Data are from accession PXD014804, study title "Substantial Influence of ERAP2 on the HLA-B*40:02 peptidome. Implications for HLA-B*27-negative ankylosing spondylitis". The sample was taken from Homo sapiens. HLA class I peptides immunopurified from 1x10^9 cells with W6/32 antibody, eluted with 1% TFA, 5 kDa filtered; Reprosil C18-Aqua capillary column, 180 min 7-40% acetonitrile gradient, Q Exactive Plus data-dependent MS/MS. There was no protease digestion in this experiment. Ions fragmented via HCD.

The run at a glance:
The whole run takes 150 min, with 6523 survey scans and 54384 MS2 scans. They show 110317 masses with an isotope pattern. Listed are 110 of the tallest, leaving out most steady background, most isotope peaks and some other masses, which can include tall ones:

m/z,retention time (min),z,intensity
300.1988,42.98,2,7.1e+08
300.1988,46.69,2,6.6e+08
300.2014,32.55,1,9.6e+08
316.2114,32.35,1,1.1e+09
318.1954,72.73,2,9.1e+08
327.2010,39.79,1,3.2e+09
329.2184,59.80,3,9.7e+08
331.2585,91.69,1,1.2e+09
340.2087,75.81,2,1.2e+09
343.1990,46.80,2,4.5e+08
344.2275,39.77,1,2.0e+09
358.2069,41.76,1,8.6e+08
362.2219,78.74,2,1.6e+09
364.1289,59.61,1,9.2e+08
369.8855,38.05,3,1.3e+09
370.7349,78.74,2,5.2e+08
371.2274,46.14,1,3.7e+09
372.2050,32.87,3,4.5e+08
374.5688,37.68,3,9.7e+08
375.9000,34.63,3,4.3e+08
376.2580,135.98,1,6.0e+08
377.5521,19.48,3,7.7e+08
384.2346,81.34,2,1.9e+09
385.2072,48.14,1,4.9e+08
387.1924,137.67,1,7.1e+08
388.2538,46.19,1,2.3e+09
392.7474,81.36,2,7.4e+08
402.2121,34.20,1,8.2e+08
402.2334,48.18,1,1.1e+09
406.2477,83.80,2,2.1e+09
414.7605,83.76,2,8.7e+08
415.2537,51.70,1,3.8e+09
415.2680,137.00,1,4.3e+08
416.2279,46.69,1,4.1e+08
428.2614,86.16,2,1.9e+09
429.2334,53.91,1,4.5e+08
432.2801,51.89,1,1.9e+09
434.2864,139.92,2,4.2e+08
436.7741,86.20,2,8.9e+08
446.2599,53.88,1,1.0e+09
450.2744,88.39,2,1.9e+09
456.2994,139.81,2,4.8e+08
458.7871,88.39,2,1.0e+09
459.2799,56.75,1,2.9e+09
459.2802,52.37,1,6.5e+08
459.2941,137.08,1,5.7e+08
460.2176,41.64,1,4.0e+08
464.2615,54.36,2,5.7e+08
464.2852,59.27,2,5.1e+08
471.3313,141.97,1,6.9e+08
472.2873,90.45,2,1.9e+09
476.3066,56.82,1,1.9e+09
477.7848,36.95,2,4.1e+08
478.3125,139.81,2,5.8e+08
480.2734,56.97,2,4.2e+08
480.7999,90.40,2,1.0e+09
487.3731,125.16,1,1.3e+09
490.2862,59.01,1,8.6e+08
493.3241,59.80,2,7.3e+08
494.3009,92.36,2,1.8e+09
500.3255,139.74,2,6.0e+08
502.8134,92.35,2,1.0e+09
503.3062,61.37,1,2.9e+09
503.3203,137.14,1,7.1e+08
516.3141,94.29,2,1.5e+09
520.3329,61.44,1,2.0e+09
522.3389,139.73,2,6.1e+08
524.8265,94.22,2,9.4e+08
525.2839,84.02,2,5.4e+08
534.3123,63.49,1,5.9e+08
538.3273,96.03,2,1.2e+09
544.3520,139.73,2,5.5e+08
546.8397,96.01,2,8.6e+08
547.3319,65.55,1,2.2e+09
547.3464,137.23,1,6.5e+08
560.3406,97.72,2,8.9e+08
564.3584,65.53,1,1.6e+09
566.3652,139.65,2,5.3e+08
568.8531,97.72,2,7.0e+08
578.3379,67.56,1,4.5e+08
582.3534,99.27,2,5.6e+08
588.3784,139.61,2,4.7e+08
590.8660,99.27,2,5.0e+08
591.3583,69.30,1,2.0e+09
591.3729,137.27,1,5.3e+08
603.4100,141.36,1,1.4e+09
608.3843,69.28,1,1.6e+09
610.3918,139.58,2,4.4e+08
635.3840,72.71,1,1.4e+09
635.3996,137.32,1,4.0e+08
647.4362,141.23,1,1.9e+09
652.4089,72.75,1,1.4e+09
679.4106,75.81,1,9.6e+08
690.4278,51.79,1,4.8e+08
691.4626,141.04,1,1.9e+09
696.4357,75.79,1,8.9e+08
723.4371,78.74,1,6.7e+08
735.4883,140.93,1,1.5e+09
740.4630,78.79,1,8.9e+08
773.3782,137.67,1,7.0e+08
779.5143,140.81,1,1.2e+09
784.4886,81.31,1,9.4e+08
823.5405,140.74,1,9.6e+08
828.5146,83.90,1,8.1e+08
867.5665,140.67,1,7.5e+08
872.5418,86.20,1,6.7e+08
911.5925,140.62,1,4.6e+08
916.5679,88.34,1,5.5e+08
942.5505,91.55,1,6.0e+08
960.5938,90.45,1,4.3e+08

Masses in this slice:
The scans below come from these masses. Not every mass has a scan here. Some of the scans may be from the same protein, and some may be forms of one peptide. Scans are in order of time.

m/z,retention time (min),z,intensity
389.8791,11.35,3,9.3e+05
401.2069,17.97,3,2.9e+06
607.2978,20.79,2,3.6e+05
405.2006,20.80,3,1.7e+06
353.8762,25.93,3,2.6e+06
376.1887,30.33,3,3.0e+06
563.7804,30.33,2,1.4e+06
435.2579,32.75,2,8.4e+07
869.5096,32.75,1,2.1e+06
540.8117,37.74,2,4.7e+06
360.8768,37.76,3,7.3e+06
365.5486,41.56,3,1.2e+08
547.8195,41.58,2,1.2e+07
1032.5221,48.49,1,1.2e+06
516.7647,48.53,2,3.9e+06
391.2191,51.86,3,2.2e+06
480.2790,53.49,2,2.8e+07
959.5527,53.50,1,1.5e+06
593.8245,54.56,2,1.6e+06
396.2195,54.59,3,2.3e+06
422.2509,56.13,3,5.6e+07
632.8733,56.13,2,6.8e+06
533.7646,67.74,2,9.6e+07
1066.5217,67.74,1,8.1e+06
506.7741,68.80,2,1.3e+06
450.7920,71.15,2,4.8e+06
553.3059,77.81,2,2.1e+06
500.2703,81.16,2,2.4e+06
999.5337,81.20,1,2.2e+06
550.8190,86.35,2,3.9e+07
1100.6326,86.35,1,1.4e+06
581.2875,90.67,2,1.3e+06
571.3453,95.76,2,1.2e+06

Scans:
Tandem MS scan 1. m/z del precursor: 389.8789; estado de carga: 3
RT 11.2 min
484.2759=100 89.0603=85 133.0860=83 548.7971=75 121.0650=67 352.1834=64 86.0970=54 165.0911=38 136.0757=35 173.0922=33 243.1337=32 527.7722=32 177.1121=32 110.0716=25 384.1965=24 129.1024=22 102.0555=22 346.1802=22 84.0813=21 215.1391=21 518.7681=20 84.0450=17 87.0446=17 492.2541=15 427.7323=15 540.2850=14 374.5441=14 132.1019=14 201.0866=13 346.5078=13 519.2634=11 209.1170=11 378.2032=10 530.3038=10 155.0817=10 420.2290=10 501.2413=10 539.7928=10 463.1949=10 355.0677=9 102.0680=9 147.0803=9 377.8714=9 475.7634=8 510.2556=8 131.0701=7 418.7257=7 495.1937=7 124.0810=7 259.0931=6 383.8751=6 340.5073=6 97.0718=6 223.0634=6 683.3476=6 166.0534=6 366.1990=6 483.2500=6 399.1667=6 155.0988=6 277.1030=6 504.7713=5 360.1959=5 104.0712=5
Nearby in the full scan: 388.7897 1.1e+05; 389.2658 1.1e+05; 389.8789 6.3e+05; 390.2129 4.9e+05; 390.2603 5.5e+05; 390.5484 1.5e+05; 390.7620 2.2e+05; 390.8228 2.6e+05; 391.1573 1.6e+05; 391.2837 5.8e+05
Peptide: AEKRHREEL
Assignment confidence: confident
Source protein: Nuclear mitotic apparatus protein 1 (NUMA1, Q14980)
What each peak is:
ion	m/z
y1 +L	132.1019
y5	683.3476
y6^2+ +R	420.2290
y7^2+ +K	484.2759
y8^2+ +E	548.7971
y8^3+	366.1990
b2 +AE	201.0866
b8^2+	518.7681
y2-H2O	243.1337
y7-NH3^2+	475.7634
y8-H2O^2+	539.7928
y8-NH3^2+	540.2850
b8-NH3^2+	510.2556
a2	173.0922
parent-H2O^3+	383.8751
Imm-E-H2O	84.0450
Imm-K-NH3	84.0813
Imm-L/I	86.0970
Imm-E	102.0555
Imm-H	110.0716

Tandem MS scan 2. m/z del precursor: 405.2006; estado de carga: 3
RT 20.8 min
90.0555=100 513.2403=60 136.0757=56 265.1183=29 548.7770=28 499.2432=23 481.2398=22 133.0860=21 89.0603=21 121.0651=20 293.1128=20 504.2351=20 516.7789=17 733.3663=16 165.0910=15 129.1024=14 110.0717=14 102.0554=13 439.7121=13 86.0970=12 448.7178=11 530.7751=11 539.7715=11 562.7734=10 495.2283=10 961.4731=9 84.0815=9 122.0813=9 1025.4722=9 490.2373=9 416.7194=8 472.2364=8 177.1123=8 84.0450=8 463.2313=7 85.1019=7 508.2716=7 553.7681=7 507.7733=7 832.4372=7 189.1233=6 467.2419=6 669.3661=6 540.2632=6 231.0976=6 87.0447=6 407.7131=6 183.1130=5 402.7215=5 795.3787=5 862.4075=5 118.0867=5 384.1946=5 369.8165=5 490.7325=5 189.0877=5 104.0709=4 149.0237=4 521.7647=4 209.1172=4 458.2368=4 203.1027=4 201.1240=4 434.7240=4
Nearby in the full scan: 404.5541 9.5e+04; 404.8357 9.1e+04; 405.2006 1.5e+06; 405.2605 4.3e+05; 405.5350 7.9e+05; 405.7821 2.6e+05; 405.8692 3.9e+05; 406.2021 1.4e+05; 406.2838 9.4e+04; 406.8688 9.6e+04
Peptide: YEKRM(+15.99)ATEVA
Assignment confidence: confident
Source protein: Small ribosomal subunit protein eS6 (RPS6, P62753)
What each peak is:
ion	m/z
y1 +A	90.0555
y2 +V	189.1233
b2 +YE	293.1128
b6	795.3787
b7^2+ +T	448.7178
b8 +E	1025.4722
b8^2+	513.2403
b9^2+ +V	562.7734
y5-H2O	472.2364
b7-H2O^2+	439.7121
b8-CH4SO	961.4731
b8-H2O^2+	504.2351
b9-H2O^2+	553.7681
a2	265.1183
TE-CO internal	203.1027
TE internal	231.0976
Imm-E-H2O	84.0450
Imm-K-NH3	84.0815
Imm-E	102.0554
Imm-Y	136.0757

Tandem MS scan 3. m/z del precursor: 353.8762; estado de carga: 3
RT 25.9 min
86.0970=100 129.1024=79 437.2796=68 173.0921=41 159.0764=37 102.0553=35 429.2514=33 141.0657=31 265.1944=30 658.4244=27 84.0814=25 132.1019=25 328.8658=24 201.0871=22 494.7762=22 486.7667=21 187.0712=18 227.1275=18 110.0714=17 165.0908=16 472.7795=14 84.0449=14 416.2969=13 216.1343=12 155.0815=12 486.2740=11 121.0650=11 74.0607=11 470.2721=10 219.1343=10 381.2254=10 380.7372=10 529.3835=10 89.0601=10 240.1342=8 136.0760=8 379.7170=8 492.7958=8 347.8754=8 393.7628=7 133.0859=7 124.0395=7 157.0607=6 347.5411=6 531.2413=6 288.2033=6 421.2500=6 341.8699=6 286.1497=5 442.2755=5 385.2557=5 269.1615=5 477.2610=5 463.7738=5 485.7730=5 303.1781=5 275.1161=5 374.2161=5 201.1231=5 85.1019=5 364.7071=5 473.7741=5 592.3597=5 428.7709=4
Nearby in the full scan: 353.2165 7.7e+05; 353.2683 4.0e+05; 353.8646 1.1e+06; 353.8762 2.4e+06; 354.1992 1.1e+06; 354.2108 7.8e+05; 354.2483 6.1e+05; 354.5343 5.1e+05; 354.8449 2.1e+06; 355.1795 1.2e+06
Peptide: GESKELKRL
Assignment confidence: confident
Source protein: Nuclear mitotic apparatus protein 1 (NUMA1, Q14980)
What each peak is:
ion	m/z
y1 +L	132.1019
y2 +R	288.2033
y3 +K	416.2969
y4 +L	529.3835
y4^2+	265.1944
y5 +E	658.4244
y6^2+ +K	393.7628
y7^2+ +S	437.2796
b2 +GE	187.0712
b5 +SKE	531.2413
y7-NH3^2+	428.7709
y8-H2O^2+	492.7958
a2	159.0764
parent-H2O^3+	347.8754
Imm-E-H2O	84.0449
Imm-K-NH3	84.0814
Imm-L/I	86.0970
Imm-E	102.0553

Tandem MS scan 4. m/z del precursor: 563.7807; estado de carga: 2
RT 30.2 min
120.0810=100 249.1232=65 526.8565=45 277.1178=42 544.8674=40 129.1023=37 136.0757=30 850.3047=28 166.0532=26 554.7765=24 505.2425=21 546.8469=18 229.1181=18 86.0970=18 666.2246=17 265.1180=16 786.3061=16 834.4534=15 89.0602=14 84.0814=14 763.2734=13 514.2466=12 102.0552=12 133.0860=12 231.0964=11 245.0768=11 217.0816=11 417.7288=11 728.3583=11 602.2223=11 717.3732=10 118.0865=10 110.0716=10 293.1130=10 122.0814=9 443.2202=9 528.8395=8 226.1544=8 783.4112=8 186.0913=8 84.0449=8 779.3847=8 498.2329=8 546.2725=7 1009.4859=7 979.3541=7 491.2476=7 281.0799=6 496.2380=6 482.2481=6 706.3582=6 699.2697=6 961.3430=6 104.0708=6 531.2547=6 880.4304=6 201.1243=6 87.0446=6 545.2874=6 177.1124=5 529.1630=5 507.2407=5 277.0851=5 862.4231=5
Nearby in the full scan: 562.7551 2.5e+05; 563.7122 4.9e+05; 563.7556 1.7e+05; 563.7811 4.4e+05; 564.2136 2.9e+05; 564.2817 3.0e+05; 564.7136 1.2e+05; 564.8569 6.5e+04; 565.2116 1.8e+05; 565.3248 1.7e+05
Peptide: YEKRMATEV
Assignment confidence: confident
Source protein: Small ribosomal subunit protein eS6 (RPS6, P62753)
What each peak is:
ion	m/z
y1 +V	118.0865
y6	706.3582
y7 +K	834.4534
y7^2+	417.7288
y8^2+ +E	482.2481
b2 +YE	293.1130
b6	779.3847
b7 +T	880.4304
b8 +E	1009.4859
b8^2+	505.2425
y2-H2O	229.1181
b7-H2O	862.4231
b8-H2O^2+	496.2380
a2	265.1180
parent-H2O^2+	554.7765
EKRM internal	545.2874
Imm-E-H2O	84.0449
Imm-K-NH3	84.0814
Imm-E	102.0552
Imm-Y	136.0757

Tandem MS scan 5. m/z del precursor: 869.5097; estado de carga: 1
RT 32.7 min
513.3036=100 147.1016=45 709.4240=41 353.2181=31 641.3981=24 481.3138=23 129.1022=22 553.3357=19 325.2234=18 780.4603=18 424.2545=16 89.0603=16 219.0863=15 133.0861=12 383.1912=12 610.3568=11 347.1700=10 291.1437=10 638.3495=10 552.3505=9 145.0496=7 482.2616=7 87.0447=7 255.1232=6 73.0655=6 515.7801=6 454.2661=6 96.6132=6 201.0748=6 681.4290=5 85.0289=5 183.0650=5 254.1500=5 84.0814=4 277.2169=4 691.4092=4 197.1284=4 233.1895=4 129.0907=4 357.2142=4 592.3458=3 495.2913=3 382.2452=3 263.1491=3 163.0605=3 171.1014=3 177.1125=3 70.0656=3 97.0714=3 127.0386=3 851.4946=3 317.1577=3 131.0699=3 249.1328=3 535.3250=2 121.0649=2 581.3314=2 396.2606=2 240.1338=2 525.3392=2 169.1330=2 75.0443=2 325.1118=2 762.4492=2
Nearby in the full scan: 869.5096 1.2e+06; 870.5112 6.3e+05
Peptide: VEKPVGVAA
Assignment confidence: confident
Source protein: Genetic suppressor element 1 (GSE1, Q14687)
What each peak is:
ion	m/z
y6	513.3036
y7 +K	641.3981
b3 +VEK	357.2142
b4 +P	454.2661
b5 +V	553.3357
b6 +G	610.3568
b7 +V	709.4240
b8 +A	780.4603
b5-H2O	535.3250
b6-H2O	592.3458
b7-H2O	691.4092
b8-H2O	762.4492
a5	525.3392
a7	681.4290
parent-H2O	851.4946
PVG internal	254.1500
KPV internal	325.2234
PVGV internal	353.2181
KPVG internal	382.2452
PVGVA internal	424.2545
Imm-P	70.0656
Imm-K-NH3	84.0814

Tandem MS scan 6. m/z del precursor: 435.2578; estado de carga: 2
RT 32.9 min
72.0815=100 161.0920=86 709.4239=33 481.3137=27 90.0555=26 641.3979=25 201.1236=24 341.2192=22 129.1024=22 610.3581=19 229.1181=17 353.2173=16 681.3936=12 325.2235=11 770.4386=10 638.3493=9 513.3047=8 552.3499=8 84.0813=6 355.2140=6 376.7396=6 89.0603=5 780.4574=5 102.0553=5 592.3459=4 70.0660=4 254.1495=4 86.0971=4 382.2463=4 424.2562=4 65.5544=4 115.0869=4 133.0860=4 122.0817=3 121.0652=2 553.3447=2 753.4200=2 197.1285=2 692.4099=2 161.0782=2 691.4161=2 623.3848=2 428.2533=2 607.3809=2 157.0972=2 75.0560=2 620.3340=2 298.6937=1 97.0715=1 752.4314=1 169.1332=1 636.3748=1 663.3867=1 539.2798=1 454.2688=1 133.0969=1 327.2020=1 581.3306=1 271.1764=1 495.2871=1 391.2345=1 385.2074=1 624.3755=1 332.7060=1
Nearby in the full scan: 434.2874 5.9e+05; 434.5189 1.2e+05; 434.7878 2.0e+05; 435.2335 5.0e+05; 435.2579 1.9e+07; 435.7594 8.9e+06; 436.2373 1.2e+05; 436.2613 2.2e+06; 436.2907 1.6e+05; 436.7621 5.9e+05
Same neutral mass as scan 5, at another charge and at about the same time. Shared peaks include scan 5's b4, b5, b6, b7, b8, y6 and y7.
Peptide: VEKPVGVAA
Assignment confidence: confident
Source protein: Genetic suppressor element 1 (GSE1, Q14687)
What each peak is:
ion	m/z
y1 +A	90.0555
y2 +A	161.0920
y6	513.3047
y7 +K	641.3979
y8 +E	770.4386
b2 +VE	229.1181
b4 +KP	454.2688
b5 +V	553.3447
b6 +G	610.3581
b7 +V	709.4239
b7^2+	355.2140
b8 +A	780.4574
y7-NH3	624.3755
y8-H2O	752.4314
y8-NH3	753.4200
b6-H2O	592.3459
b7-H2O	691.4161
b7-NH3	692.4099
a2	201.1236
VG-CO internal	129.1024
VG internal	157.0972
PV-CO internal	169.1332
PV internal	197.1285
PVG internal	254.1495
KPV internal	325.2235
VGVA internal	327.2020
PVGV internal	353.2173
KPVG internal	382.2463
PVGVA internal	424.2562
Imm-P	70.0660
Imm-V	72.0815
Imm-K-NH3	84.0813
Imm-E	102.0553

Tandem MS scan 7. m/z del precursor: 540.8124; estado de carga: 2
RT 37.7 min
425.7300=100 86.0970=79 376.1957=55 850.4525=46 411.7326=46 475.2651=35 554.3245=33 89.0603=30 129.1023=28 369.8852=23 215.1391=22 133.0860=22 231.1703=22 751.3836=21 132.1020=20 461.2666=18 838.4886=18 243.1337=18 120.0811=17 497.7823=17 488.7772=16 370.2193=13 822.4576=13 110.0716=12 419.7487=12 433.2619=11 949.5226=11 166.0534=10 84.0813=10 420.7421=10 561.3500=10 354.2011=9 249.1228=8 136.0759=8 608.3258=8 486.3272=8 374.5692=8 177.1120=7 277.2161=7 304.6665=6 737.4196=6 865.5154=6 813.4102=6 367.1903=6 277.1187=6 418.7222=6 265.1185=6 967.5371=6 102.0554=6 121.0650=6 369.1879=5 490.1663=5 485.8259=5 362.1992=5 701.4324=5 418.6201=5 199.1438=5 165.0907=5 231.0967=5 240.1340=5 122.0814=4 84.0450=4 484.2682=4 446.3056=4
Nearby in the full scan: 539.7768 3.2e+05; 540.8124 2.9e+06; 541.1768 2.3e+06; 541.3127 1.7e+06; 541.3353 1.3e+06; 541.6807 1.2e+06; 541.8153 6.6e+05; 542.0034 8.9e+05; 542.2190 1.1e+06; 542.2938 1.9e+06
Peptide: IEHRSQVVL
Assignment confidence: confident
Source protein: DNA replication ATP-dependent helicase/nuclease DNA2 (DNA2, P51530)
What each peak is:
ion	m/z
y1 +L	132.1020
y2 +V	231.1703
y6	701.4324
y7 +H	838.4886
y7^2+	419.7487
y8 +E	967.5371
y8^2+	484.2682
b2 +IE	243.1337
b6	751.3836
b6^2+	376.1957
b7 +V	850.4525
b7^2+	425.7300
b8 +V	949.5226
b8^2+	475.2651
b6-H2O^2+	367.1903
a2	215.1391
a7	822.4576
VV internal	199.1438
Imm-E-H2O	84.0450
Imm-L/I	86.0970
Imm-E	102.0554
Imm-H	110.0716

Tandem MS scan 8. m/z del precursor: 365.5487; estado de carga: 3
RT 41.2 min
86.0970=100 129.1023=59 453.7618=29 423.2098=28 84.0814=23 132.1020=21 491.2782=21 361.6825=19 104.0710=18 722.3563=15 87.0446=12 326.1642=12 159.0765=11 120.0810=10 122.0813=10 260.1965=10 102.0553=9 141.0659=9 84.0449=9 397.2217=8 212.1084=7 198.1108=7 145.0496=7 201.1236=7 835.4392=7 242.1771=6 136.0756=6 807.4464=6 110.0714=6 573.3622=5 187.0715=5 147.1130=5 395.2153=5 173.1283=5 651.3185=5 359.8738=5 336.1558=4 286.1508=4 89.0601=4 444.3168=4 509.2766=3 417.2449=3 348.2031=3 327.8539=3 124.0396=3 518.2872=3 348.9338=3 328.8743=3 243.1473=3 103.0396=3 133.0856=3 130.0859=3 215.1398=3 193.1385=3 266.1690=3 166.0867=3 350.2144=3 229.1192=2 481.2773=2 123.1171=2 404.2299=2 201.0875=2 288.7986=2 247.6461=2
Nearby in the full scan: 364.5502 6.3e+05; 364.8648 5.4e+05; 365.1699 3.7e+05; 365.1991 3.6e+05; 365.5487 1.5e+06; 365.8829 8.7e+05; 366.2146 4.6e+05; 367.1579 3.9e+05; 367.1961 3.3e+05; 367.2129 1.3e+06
Peptide: REHVEAIKI
Assignment confidence: confident
Source protein: Outer kinetochore KNL1 complex subunit ZWINT (ZWINT, O95229)
What each peak is:
ion	m/z
y1 +I	132.1020
y2 +K	260.1965
y4 +AI	444.3168
y5 +E	573.3622
b2 +RE	286.1508
b3 +H	423.2098
b3^2+	212.1084
b5 +VE	651.3185
b5^2+	326.1642
b6 +A	722.3563
b6^2+	361.6825
b7 +I	835.4392
a3	395.2153
a7	807.4464
parent-NH3^3+	359.8738
EA internal	201.0875
VE-CO internal	201.1236
VE internal	229.1192
Imm-E-H2O	84.0449
Imm-K-NH3	84.0814
Imm-L/I	86.0970
Imm-E	102.0553
Imm-H	110.0714

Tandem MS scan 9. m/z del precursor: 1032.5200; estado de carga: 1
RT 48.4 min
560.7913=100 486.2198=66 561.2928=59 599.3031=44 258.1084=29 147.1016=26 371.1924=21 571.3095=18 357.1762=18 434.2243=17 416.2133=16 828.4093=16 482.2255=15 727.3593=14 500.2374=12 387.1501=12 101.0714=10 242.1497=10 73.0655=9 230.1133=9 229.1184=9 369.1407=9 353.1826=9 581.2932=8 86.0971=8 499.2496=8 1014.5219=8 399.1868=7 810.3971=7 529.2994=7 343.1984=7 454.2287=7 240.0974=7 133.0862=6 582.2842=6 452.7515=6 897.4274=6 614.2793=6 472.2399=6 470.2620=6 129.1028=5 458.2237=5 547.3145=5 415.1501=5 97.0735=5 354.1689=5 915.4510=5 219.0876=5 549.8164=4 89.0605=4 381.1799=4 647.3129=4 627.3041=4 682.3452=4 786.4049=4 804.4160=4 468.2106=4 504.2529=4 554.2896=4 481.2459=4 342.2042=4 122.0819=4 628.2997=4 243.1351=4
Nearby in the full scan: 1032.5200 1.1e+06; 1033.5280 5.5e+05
Peptide: VEQEIQTSV
Assignment confidence: confident
Source protein: Nuclear pore complex protein Nup107 (NUP107, P57740)
What each peak is:
ion	m/z
y4	434.2243
y7 +QEI	804.4160
b2 +VE	229.1184
b3 +Q	357.1762
b4 +E	486.2198
b5 +I	599.3031
b6 +Q	727.3593
b7 +T	828.4093
y4-H2O	416.2133
y5-H2O	529.2994
y7-H2O	786.4049
b4-H2O	468.2106
b5-H2O	581.2932
b7-H2O	810.3971
b8-H2O	897.4274
a4	458.2237
a5	571.3095
IQT internal	343.1984
QEI-H2O internal	353.1826
EQE-H2O internal	369.1407
QEI internal	371.1924
EQE internal	387.1501
EIQT internal	472.2399
QEIQ internal	499.2496
EQEI internal	500.2374
Imm-L/I	86.0971
Imm-Q	101.0714

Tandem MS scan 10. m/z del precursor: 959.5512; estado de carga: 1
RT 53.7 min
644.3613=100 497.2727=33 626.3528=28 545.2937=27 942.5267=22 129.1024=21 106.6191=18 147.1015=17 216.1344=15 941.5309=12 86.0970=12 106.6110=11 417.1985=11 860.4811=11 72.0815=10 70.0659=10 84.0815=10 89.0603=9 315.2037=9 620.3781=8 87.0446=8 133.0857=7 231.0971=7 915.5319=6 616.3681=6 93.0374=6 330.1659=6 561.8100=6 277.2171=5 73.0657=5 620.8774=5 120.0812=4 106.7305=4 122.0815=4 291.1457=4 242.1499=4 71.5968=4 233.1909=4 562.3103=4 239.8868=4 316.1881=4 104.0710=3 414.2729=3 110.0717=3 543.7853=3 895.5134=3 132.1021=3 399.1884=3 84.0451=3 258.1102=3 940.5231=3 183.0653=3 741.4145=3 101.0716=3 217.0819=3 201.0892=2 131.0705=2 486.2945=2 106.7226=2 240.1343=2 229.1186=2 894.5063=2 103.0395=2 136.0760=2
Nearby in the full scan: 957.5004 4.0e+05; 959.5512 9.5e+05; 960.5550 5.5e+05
Peptide: TEVSKVPSL
Assignment confidence: probable
Source protein: Exostosin-2 (EXT2, Q93063)
What each peak is:
ion	m/z
y1 +L	132.1021
y3 +PS	316.1881
b2 +TE	231.0971
b3 +V	330.1659
b4 +S	417.1985
b5 +K	545.2937
b6 +V	644.3613
b7 +P	741.4145
b4-H2O	399.1884
b6-H2O	626.3528
a6	616.3681
parent-H2O	941.5309
SK internal	216.1344
EV internal	229.1186
VSK internal	315.2037
VSKV internal	414.2729
Imm-P	70.0659
Imm-V	72.0815
Imm-E-H2O	84.0451
Imm-K-NH3	84.0815
Imm-L/I	86.0970

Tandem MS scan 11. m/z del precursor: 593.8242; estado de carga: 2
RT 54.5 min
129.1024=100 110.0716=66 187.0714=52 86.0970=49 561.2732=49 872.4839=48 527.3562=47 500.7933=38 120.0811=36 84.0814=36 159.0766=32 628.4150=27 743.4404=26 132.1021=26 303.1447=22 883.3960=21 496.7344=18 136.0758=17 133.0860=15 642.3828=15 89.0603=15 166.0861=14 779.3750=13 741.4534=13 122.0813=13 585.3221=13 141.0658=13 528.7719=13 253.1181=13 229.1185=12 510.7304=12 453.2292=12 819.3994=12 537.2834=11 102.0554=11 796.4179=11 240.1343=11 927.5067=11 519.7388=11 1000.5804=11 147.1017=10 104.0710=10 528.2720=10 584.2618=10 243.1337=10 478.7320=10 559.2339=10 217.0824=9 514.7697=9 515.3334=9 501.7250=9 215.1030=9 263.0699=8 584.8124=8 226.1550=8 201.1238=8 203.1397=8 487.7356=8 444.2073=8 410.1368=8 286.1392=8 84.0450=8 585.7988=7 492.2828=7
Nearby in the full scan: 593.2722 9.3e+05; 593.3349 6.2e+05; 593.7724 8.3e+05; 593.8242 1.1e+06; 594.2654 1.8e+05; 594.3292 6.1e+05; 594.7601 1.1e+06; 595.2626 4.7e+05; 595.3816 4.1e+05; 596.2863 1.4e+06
Peptide: GEKEDLRVQL
Assignment confidence: confident
Source protein: KAT8 regulatory NSL complex subunit 3 (KANSL3, Q9P2N6)
What each peak is:
ion	m/z
y1 +L	132.1021
y4 +RVQ	515.3334
y5 +L	628.4150
y6 +D	743.4404
y7 +E	872.4839
y8 +K	1000.5804
y8^2+	500.7933
b2 +GE	187.0714
b4 +KE	444.2073
b5 +D	559.2339
y2-NH3	243.1337
y8-NH3^2+	492.2828
a2	159.0766
Imm-E-H2O	84.0450
Imm-K-NH3	84.0814
Imm-L/I	86.0970
Imm-E	102.0554

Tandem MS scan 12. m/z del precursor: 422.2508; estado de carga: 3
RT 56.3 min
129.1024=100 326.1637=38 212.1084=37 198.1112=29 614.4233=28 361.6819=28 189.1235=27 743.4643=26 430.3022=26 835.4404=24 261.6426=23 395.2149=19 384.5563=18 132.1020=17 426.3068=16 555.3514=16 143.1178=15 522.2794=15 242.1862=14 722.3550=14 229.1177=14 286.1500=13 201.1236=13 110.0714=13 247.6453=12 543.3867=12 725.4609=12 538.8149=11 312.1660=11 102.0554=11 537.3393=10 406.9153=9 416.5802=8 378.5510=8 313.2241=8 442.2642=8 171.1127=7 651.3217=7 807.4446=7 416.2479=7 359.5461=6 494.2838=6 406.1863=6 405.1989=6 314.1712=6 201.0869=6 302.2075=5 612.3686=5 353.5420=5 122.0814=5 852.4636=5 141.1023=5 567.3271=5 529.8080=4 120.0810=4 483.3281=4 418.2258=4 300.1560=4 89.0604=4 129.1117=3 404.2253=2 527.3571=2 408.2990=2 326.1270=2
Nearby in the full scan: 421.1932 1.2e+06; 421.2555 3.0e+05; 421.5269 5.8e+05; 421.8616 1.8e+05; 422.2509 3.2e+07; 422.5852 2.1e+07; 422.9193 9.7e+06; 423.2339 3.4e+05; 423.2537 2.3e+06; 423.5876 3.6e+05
Against scan 8, this peptide measures about 170.11 Da heavier. The peaks in common include scan 8's b2, b3^2+, b5, b5^2+, b6, b6^2+, b7 and y1. Moved by the same mass: that scan's y2 to 430.3022 (y4 here), y4 to 614.4233 (y6 here), y5 to 743.4643 (y7 here).
Peptide: REHVEAIKIGL
Assignment confidence: confident
Source protein: Outer kinetochore KNL1 complex subunit ZWINT (ZWINT, O95229)
What each peak is:
ion	m/z
y1 +L	132.1020
y2 +G	189.1235
y3 +I	302.2075
y4 +K	430.3022
y5 +I	543.3867
y6 +A	614.4233
y7 +E	743.4643
b2 +RE	286.1500
b3^2+ +H	212.1084
b4 +V	522.2794
b4^2+	261.6426
b5 +E	651.3217
b5^2+	326.1637
b6 +A	722.3550
b6^2+	361.6819
b7 +I	835.4404
b7^2+	418.2258
b9^2+ +KI	538.8149
b10^2+ +G	567.3271
y2-H2O	171.1127
y7-H2O	725.4609
b3-H2O	405.1989
b3-NH3	406.1863
b9-H2O^2+	529.8080
a1	129.1117
a3	395.2149
a4	494.2838
a7	807.4446
parent-H2O^3+	416.2479
parent-NH3^3+	416.5802
EA internal	201.0869
VE-CO internal	201.1236
VE internal	229.1177
IK internal	242.1862
VEA internal	300.1560
AIK internal	313.2241
EAI internal	314.1712
AIKI internal	426.3068
EAIK internal	442.2642
Imm-E	102.0554
Imm-H	110.0714

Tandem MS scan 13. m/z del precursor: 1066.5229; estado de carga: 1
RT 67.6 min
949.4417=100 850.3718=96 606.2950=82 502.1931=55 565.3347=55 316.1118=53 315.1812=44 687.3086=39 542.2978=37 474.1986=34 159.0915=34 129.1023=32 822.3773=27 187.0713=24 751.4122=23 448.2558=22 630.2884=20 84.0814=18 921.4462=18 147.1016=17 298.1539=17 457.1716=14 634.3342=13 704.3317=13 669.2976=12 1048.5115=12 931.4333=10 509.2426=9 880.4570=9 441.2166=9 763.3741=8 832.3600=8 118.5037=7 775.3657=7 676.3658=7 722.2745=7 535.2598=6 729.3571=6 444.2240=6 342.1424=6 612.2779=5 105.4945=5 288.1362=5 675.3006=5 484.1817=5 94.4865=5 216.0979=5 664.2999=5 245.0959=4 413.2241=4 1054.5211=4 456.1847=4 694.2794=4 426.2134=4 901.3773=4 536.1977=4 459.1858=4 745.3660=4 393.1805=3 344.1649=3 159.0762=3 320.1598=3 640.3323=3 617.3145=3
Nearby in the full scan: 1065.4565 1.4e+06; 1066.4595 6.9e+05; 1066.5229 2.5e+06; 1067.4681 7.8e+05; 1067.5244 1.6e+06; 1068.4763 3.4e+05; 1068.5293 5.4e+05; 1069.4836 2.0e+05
Peptide: GEEWKGYVV
Assignment confidence: confident
Source protein: Small ribosomal subunit protein eS6 (RPS6, P62753)
What each peak is:
ion	m/z
y5	565.3347
y6 +W	751.4122
y7 +E	880.4570
b2 +GE	187.0713
b3 +E	316.1118
b4 +W	502.1931
b5 +K	630.2884
b6 +G	687.3086
b7 +Y	850.3718
b8 +V	949.4417
b4-H2O	484.1817
b5-H2O	612.2779
b6-H2O	669.2976
b7-H2O	832.3600
b8-H2O	931.4333
a2	159.0762
a4	474.1986
a7	822.3773
a8	921.4462
parent-H2O	1048.5115
WK internal	315.1812
GYV internal	320.1598
EWK-H2O internal	426.2134
EWK internal	444.2240
KGYV internal	448.2558
Imm-K-NH3	84.0814
Imm-W	159.0915

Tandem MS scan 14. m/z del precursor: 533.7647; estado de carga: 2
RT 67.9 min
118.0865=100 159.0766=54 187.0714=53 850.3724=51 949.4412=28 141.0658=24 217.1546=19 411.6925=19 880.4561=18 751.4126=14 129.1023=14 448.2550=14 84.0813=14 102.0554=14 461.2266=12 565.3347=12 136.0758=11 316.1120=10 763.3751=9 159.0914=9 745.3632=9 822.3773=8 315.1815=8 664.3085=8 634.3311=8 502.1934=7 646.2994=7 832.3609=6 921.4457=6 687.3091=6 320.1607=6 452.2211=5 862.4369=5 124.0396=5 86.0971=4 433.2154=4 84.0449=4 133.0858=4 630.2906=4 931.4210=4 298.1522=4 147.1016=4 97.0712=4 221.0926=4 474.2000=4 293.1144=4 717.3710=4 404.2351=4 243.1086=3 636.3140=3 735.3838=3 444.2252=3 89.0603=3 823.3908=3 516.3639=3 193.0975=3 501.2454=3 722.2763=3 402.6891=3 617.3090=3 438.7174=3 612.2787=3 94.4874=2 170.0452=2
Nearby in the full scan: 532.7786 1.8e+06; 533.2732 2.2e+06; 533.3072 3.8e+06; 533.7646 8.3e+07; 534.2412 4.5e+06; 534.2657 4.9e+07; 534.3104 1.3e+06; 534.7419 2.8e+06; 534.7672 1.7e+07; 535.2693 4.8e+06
Same neutral mass as scan 13, at another charge and at about the same time. The peaks in common include that scan's b4, b5, b6, b7, b8, y5, y6 and y7.
Peptide: GEEWKGYVV
Assignment confidence: confident
Source protein: Small ribosomal subunit protein eS6 (RPS6, P62753)
What each peak is:
ion	m/z
y1 +V	118.0865
y2 +V	217.1546
y5 +KGY	565.3347
y6 +W	751.4126
y7 +E	880.4561
b2 +GE	187.0714
b3 +E	316.1120
b4 +W	502.1934
b5 +K	630.2906
b6 +G	687.3091
b7 +Y	850.3724
b8 +V	949.4412
b5-H2O	612.2787
b7-H2O	832.3609
a2	159.0766
a4	474.2000
a7	822.3773
a8	921.4457
GY-CO internal	193.0975
GY internal	221.0926
WK internal	315.1815
GYV internal	320.1607
EWK internal	444.2252
KGYV internal	448.2550
EWKG internal	501.2454
Imm-E-H2O	84.0449
Imm-K-NH3	84.0813
Imm-E	102.0554
Imm-Y	136.0758
Imm-W	159.0914

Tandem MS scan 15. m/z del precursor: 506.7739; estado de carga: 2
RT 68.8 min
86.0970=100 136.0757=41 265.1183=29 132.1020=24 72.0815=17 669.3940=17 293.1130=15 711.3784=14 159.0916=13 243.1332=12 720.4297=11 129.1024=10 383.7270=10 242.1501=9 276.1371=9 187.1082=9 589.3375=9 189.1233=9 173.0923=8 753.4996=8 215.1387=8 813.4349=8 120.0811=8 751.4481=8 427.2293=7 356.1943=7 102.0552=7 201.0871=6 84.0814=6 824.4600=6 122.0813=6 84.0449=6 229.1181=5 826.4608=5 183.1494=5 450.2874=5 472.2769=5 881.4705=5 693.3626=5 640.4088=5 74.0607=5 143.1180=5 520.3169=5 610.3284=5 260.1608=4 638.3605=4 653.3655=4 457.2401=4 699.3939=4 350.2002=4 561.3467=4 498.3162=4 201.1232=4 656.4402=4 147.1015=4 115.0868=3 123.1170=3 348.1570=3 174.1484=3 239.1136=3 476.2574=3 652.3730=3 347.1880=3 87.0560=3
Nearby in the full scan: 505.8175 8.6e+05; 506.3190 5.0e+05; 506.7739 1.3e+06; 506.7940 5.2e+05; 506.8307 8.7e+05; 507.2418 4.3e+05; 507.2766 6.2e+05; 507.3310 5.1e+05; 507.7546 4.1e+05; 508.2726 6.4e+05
Peptide: no confident match

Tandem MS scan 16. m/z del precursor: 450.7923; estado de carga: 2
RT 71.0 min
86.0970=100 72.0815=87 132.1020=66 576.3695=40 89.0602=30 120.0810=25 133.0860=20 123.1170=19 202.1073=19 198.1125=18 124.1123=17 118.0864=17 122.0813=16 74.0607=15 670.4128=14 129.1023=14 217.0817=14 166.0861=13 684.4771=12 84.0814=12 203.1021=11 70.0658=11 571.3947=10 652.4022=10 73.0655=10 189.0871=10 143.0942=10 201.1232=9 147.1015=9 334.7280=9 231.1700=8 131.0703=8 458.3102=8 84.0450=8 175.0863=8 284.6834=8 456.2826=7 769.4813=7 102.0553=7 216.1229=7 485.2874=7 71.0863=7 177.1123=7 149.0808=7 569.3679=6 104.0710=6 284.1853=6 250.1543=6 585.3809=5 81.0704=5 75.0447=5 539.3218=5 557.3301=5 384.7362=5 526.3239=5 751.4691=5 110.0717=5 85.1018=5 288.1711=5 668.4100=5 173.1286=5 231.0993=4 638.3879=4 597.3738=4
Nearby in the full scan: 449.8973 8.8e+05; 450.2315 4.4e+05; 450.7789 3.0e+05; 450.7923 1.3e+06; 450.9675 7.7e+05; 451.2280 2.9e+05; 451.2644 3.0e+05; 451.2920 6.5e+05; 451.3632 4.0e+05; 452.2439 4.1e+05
Peptide: LDKVITVL
Assignment confidence: possible
Other possibilities: VTVGVITVL - unlikely; LLGATTLVL - unlikely
Source protein: Maternal embryonic leucine zipper kinase (MELK, Q14680), if the peptide is right
What each peak is for the leading candidate:
ion	m/z
y1 +L	132.1020
y2 +V	231.1700
b4	456.2826
b5 +I	569.3679
b6 +T	670.4128
b7 +V	769.4813
b6-H2O	652.4022
b7-H2O	751.4691
a2	201.1232
Imm-V	72.0815
Imm-T	74.0607
Imm-K-NH3	84.0814
Imm-L/I	86.0970

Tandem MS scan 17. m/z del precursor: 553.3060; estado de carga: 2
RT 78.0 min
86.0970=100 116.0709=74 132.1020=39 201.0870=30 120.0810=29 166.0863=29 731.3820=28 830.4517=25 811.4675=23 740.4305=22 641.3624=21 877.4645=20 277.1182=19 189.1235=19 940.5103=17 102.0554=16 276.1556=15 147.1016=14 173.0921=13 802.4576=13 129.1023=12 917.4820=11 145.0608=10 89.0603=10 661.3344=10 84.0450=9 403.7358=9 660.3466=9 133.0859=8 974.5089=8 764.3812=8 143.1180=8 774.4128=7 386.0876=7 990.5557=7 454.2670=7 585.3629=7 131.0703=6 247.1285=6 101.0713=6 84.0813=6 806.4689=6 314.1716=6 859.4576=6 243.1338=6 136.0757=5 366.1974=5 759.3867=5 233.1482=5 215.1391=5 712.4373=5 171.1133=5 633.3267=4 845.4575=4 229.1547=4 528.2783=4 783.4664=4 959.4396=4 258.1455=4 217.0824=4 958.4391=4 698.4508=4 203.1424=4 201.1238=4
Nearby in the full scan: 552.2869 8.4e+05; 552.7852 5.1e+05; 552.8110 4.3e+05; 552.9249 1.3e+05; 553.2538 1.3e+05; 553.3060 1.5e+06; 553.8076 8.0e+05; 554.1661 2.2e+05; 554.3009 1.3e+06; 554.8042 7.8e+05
Peptide: RELFNAVSGL
Assignment confidence: probable
Source protein: Serine/threonine-protein kinase RIO3 (RIOK3, O14730)
What each peak is:
ion	m/z
y1 +L	132.1020
y2 +G	189.1235
y3 +S	276.1556
b5	660.3466
b6 +A	731.3820
b6^2+	366.1974
b7 +V	830.4517
b8 +S	917.4820
b9 +G	974.5089
y2-H2O	171.1133
y3-H2O	258.1455
a7	802.4576
Imm-E-H2O	84.0450
Imm-L/I	86.0970
Imm-E	102.0554
Imm-F	120.0810

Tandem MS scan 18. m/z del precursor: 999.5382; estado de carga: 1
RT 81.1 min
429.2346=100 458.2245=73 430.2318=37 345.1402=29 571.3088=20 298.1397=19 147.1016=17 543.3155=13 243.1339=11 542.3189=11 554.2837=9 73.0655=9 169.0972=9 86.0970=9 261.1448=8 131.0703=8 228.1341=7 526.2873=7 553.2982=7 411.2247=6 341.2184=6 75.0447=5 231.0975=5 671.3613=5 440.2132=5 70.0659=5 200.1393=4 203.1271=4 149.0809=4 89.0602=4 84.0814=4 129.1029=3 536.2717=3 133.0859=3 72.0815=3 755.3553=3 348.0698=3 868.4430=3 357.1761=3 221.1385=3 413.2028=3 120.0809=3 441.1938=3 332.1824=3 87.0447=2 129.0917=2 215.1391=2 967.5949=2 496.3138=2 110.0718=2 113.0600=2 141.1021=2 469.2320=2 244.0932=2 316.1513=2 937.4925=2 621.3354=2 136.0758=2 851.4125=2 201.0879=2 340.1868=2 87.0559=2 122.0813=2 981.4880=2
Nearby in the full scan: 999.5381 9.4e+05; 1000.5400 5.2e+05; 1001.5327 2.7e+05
Peptide: TENIIPAEI
Assignment confidence: confident
Source protein: Dedicator of cytokinesis protein 2 (DOCK2, Q92608)
What each peak is:
ion	m/z
y2 +EI	261.1448
y3 +A	332.1824
y4 +P	429.2346
y5 +I	542.3189
b2 +TE	231.0975
b3 +N	345.1402
b4 +I	458.2245
b5 +I	571.3088
b8 +PAE	868.4430
y2-H2O	243.1339
y4-H2O	411.2247
b4-H2O	440.2132
b4-NH3	441.1938
b5-H2O	553.2982
b5-NH3	554.2837
b8-NH3	851.4125
a4	430.2318
a5	543.3155
PA-CO internal	141.1021
PA internal	169.0972
NI-CO internal	200.1393
AE internal	201.0879
NI internal	228.1341
EN internal	244.0932
PAE internal	298.1397
NII internal	341.2184
ENI internal	357.1761
Imm-P	70.0659
Imm-L/I	86.0970
Imm-N	87.0559

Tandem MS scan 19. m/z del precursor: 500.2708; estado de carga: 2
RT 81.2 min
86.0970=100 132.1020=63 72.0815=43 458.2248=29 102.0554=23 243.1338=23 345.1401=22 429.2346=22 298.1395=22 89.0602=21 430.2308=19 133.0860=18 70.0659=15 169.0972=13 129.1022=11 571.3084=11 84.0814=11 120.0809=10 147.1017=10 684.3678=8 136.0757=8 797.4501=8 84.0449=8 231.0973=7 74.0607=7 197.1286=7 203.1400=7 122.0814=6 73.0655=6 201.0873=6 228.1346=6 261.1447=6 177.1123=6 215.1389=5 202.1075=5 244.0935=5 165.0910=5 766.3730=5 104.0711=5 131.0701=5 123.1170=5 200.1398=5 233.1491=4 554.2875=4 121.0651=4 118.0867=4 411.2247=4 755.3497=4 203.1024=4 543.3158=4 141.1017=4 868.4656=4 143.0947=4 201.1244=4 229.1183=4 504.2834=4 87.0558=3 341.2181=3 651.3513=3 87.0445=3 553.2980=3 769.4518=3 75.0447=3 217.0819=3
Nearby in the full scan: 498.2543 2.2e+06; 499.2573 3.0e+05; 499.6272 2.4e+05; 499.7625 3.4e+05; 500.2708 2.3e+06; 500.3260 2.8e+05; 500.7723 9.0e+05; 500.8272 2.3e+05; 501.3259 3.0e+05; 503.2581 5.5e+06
The same neutral mass as scan 18, in a different charge state and at about the same time. Shared peaks include that scan's b2, b3, b4, b5, y2 and y4.
Peptide: TENIIPAEI
Assignment confidence: confident
Source protein: Dedicator of cytokinesis protein 2 (DOCK2, Q92608)
What each peak is:
ion	m/z
y1 +I	132.1020
y2 +E	261.1447
y4 +PA	429.2346
y7 +NII	769.4518
b2 +TE	231.0973
b3 +N	345.1401
b4 +I	458.2248
b5 +I	571.3084
y2-H2O	243.1338
y4-H2O	411.2247
b5-H2O	553.2980
b5-NH3	554.2875
a1	74.0607
a2	203.1024
a4	430.2308
a5	543.3158
PA-CO internal	141.1017
PA internal	169.0972
NI-CO internal	200.1398
AE internal	201.0873
NI internal	228.1346
EN internal	244.0935
PAE internal	298.1395
NII internal	341.2181
Imm-P	70.0659
Imm-E-H2O	84.0449
Imm-L/I	86.0970
Imm-N	87.0558
Imm-E	102.0554

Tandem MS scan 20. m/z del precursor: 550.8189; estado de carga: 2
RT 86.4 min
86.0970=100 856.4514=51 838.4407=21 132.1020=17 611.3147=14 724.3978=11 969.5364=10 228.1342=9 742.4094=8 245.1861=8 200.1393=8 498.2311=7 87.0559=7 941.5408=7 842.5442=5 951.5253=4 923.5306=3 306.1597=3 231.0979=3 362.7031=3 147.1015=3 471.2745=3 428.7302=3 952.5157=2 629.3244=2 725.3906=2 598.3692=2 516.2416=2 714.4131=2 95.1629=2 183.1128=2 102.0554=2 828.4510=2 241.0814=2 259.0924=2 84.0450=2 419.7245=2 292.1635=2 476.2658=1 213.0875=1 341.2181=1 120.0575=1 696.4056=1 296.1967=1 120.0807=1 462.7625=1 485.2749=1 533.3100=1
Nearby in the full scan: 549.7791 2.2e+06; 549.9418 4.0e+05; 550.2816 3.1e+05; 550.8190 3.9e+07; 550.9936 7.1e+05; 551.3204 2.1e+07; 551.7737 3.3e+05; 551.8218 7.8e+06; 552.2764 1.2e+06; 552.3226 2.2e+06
Peptide: EETRLLNIL
Assignment confidence: confident
Source protein: Condensin complex subunit 1 (NCAPD2, Q15021)
What each peak is:
ion	m/z
y1 +L	132.1020
y2 +I	245.1861
y7	842.5442
b2 +EE	259.0924
b4 +TR	516.2416
b5 +L	629.3244
b6 +L	742.4094
b7 +N	856.4514
b7^2+	428.7302
b8 +I	969.5364
b8^2+	485.2749
y3-H2O	341.2181
b2-H2O	241.0814
b4-H2O	498.2311
b5-H2O	611.3147
b5-H2O^2+	306.1597
b6-H2O	724.3978
b6-H2O^2+	362.7031
b7-H2O	838.4407
b7-H2O^2+	419.7245
b8-H2O	951.5253
b8-NH3	952.5157
b8-H2O^2+	476.2658
a1	102.0554
a2	231.0979
a6	714.4131
a8	941.5408
LN-CO internal	200.1393
LN internal	228.1342
Imm-E-H2O	84.0450
Imm-L/I	86.0970
Imm-N	87.0559

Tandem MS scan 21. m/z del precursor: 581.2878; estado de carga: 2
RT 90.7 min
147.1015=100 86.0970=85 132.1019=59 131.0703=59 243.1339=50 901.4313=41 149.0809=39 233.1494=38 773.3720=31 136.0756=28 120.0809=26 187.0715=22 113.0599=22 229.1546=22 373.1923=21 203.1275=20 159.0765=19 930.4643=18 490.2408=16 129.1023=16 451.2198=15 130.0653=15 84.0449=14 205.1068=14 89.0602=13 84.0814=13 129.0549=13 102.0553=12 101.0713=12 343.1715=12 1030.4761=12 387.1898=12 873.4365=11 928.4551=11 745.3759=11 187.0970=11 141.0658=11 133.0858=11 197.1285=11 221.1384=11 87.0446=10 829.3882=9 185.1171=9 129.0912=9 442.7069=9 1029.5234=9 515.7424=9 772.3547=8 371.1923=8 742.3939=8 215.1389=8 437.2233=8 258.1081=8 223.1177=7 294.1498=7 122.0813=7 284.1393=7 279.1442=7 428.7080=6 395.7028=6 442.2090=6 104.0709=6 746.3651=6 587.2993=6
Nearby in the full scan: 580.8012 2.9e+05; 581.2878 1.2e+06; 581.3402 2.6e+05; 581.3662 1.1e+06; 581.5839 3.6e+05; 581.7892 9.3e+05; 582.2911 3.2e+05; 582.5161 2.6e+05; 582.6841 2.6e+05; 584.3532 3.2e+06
Peptide: GERFPWQEL
Assignment confidence: confident
Source protein: Endoplasmic reticulum aminopeptidase 2 (ERAP2, Q6P179)
What each peak is:
ion	m/z
y1 +L	132.1019
b2 +GE	187.0715
b3 +R	343.1715
b4 +F	490.2408
b5 +P	587.2993
b5^2+	294.1498
b6 +W	773.3720
b6^2+	387.1898
b7 +Q	901.4313
b7^2+	451.2198
b8 +E	1030.4761
b8^2+	515.7424
y2-H2O	243.1339
y3-H2O	371.1923
b7-NH3^2+	442.7069
a2	159.0765
a6	745.3759
a7	873.4365
Imm-E-H2O	84.0449
Imm-L/I	86.0970
Imm-Q	101.0713
Imm-E	102.0553
Imm-F	120.0809

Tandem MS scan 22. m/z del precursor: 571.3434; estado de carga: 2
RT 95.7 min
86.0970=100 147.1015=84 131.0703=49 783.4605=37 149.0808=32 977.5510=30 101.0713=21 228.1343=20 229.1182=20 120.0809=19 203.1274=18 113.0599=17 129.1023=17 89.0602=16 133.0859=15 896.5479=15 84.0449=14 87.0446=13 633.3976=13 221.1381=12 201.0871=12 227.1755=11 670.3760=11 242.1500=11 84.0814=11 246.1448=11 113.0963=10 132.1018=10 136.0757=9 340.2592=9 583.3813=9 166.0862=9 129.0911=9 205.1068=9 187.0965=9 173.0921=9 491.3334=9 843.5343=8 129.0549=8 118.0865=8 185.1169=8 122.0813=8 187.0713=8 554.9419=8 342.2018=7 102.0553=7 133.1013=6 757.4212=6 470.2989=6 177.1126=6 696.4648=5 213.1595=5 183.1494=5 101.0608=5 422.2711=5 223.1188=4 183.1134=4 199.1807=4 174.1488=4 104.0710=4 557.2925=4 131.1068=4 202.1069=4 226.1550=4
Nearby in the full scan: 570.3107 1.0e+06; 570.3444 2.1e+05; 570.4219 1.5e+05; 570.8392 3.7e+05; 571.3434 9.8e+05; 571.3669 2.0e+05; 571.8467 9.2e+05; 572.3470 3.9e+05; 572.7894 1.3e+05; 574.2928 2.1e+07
Peptide: AELKDLLLQV
Assignment confidence: confident
Source protein: Wee1-like protein kinase (WEE1, P30291)
What each peak is:
ion	m/z
y1 +V	118.0865
y2 +Q	246.1448
b2 +AE	201.0871
b5 +LKD	557.2925
b6 +L	670.3760
b7 +L	783.4605
b8 +L	896.5479
y2-H2O	228.1343
y2-NH3	229.1182
y3-NH3	342.2018
a2	173.0921
LLL internal	340.2592
LKDL internal	470.2989
Imm-E-H2O	84.0449
Imm-K-NH3	84.0814
Imm-L/I	86.0970
Imm-Q	101.0713
Imm-E	102.0553

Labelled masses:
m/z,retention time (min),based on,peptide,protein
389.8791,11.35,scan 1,AEKRHREEL,NUMA1
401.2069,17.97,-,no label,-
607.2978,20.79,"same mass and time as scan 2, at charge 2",YEKRM(+15.99)ATEVA,RPS6
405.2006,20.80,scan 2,YEKRM(+15.99)ATEVA,RPS6
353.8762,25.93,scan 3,GESKELKRL,NUMA1
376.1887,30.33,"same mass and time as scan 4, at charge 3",YEKRMATEV,RPS6
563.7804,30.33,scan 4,YEKRMATEV,RPS6
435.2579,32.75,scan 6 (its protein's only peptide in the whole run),VEKPVGVAA,GSE1 (rests on one peptide)
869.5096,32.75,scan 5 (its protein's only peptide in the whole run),VEKPVGVAA,GSE1 (rests on one peptide)
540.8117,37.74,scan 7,IEHRSQVVL,DNA2
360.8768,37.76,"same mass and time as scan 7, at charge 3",IEHRSQVVL,DNA2
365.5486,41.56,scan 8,REHVEAIKI,ZWINT
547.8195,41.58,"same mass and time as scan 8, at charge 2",REHVEAIKI,ZWINT
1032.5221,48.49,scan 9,VEQEIQTSV,NUP107
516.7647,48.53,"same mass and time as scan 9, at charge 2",VEQEIQTSV,NUP107
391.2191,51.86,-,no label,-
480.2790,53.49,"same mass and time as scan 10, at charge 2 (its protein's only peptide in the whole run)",TEVSKVPSL,EXT2 (rests on one peptide)
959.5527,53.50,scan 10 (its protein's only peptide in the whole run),TEVSKVPSL,EXT2 (rests on one peptide)
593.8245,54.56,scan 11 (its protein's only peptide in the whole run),GEKEDLRVQL,KANSL3 (rests on one peptide)
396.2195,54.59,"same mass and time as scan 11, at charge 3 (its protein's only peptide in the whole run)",GEKEDLRVQL,KANSL3 (rests on one peptide)
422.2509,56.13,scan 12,REHVEAIKIGL,ZWINT
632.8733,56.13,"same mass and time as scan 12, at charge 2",REHVEAIKIGL,ZWINT
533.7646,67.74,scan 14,GEEWKGYVV,RPS6
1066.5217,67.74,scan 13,GEEWKGYVV,RPS6
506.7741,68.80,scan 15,no label,-
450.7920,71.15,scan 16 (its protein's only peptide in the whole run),LDKVITVL (only a guess),"MELK, if the peptide is right (rests on one peptide)"
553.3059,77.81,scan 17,RELFNAVSGL,RIOK3
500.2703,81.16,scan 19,TENIIPAEI,DOCK2
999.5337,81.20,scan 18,TENIIPAEI,DOCK2
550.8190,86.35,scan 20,EETRLLNIL,NCAPD2
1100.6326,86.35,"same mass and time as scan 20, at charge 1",EETRLLNIL,NCAPD2
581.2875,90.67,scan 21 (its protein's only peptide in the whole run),GERFPWQEL,ERAP2 (rests on one peptide)
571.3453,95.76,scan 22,AELKDLLLQV,WEE1

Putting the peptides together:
- Scans 1 and 3: 2 peptides of Nuclear mitotic apparatus protein 1 (NUMA1, Q14980). These scans cover residues 1246-1254 and 1377-1385 of its 2115 residues.
- Scans 2, 4, 13 and 14: 3 peptides of Small ribosomal subunit protein eS6 (RPS6, P62753). These scans cover residues 28-37 and 42-50 of its 249 residues.
- Scans 8 and 12: 2 peptides of Outer kinetochore KNL1 complex subunit ZWINT (ZWINT, O95229). These scans cover residues 104-114 of its 277 residues.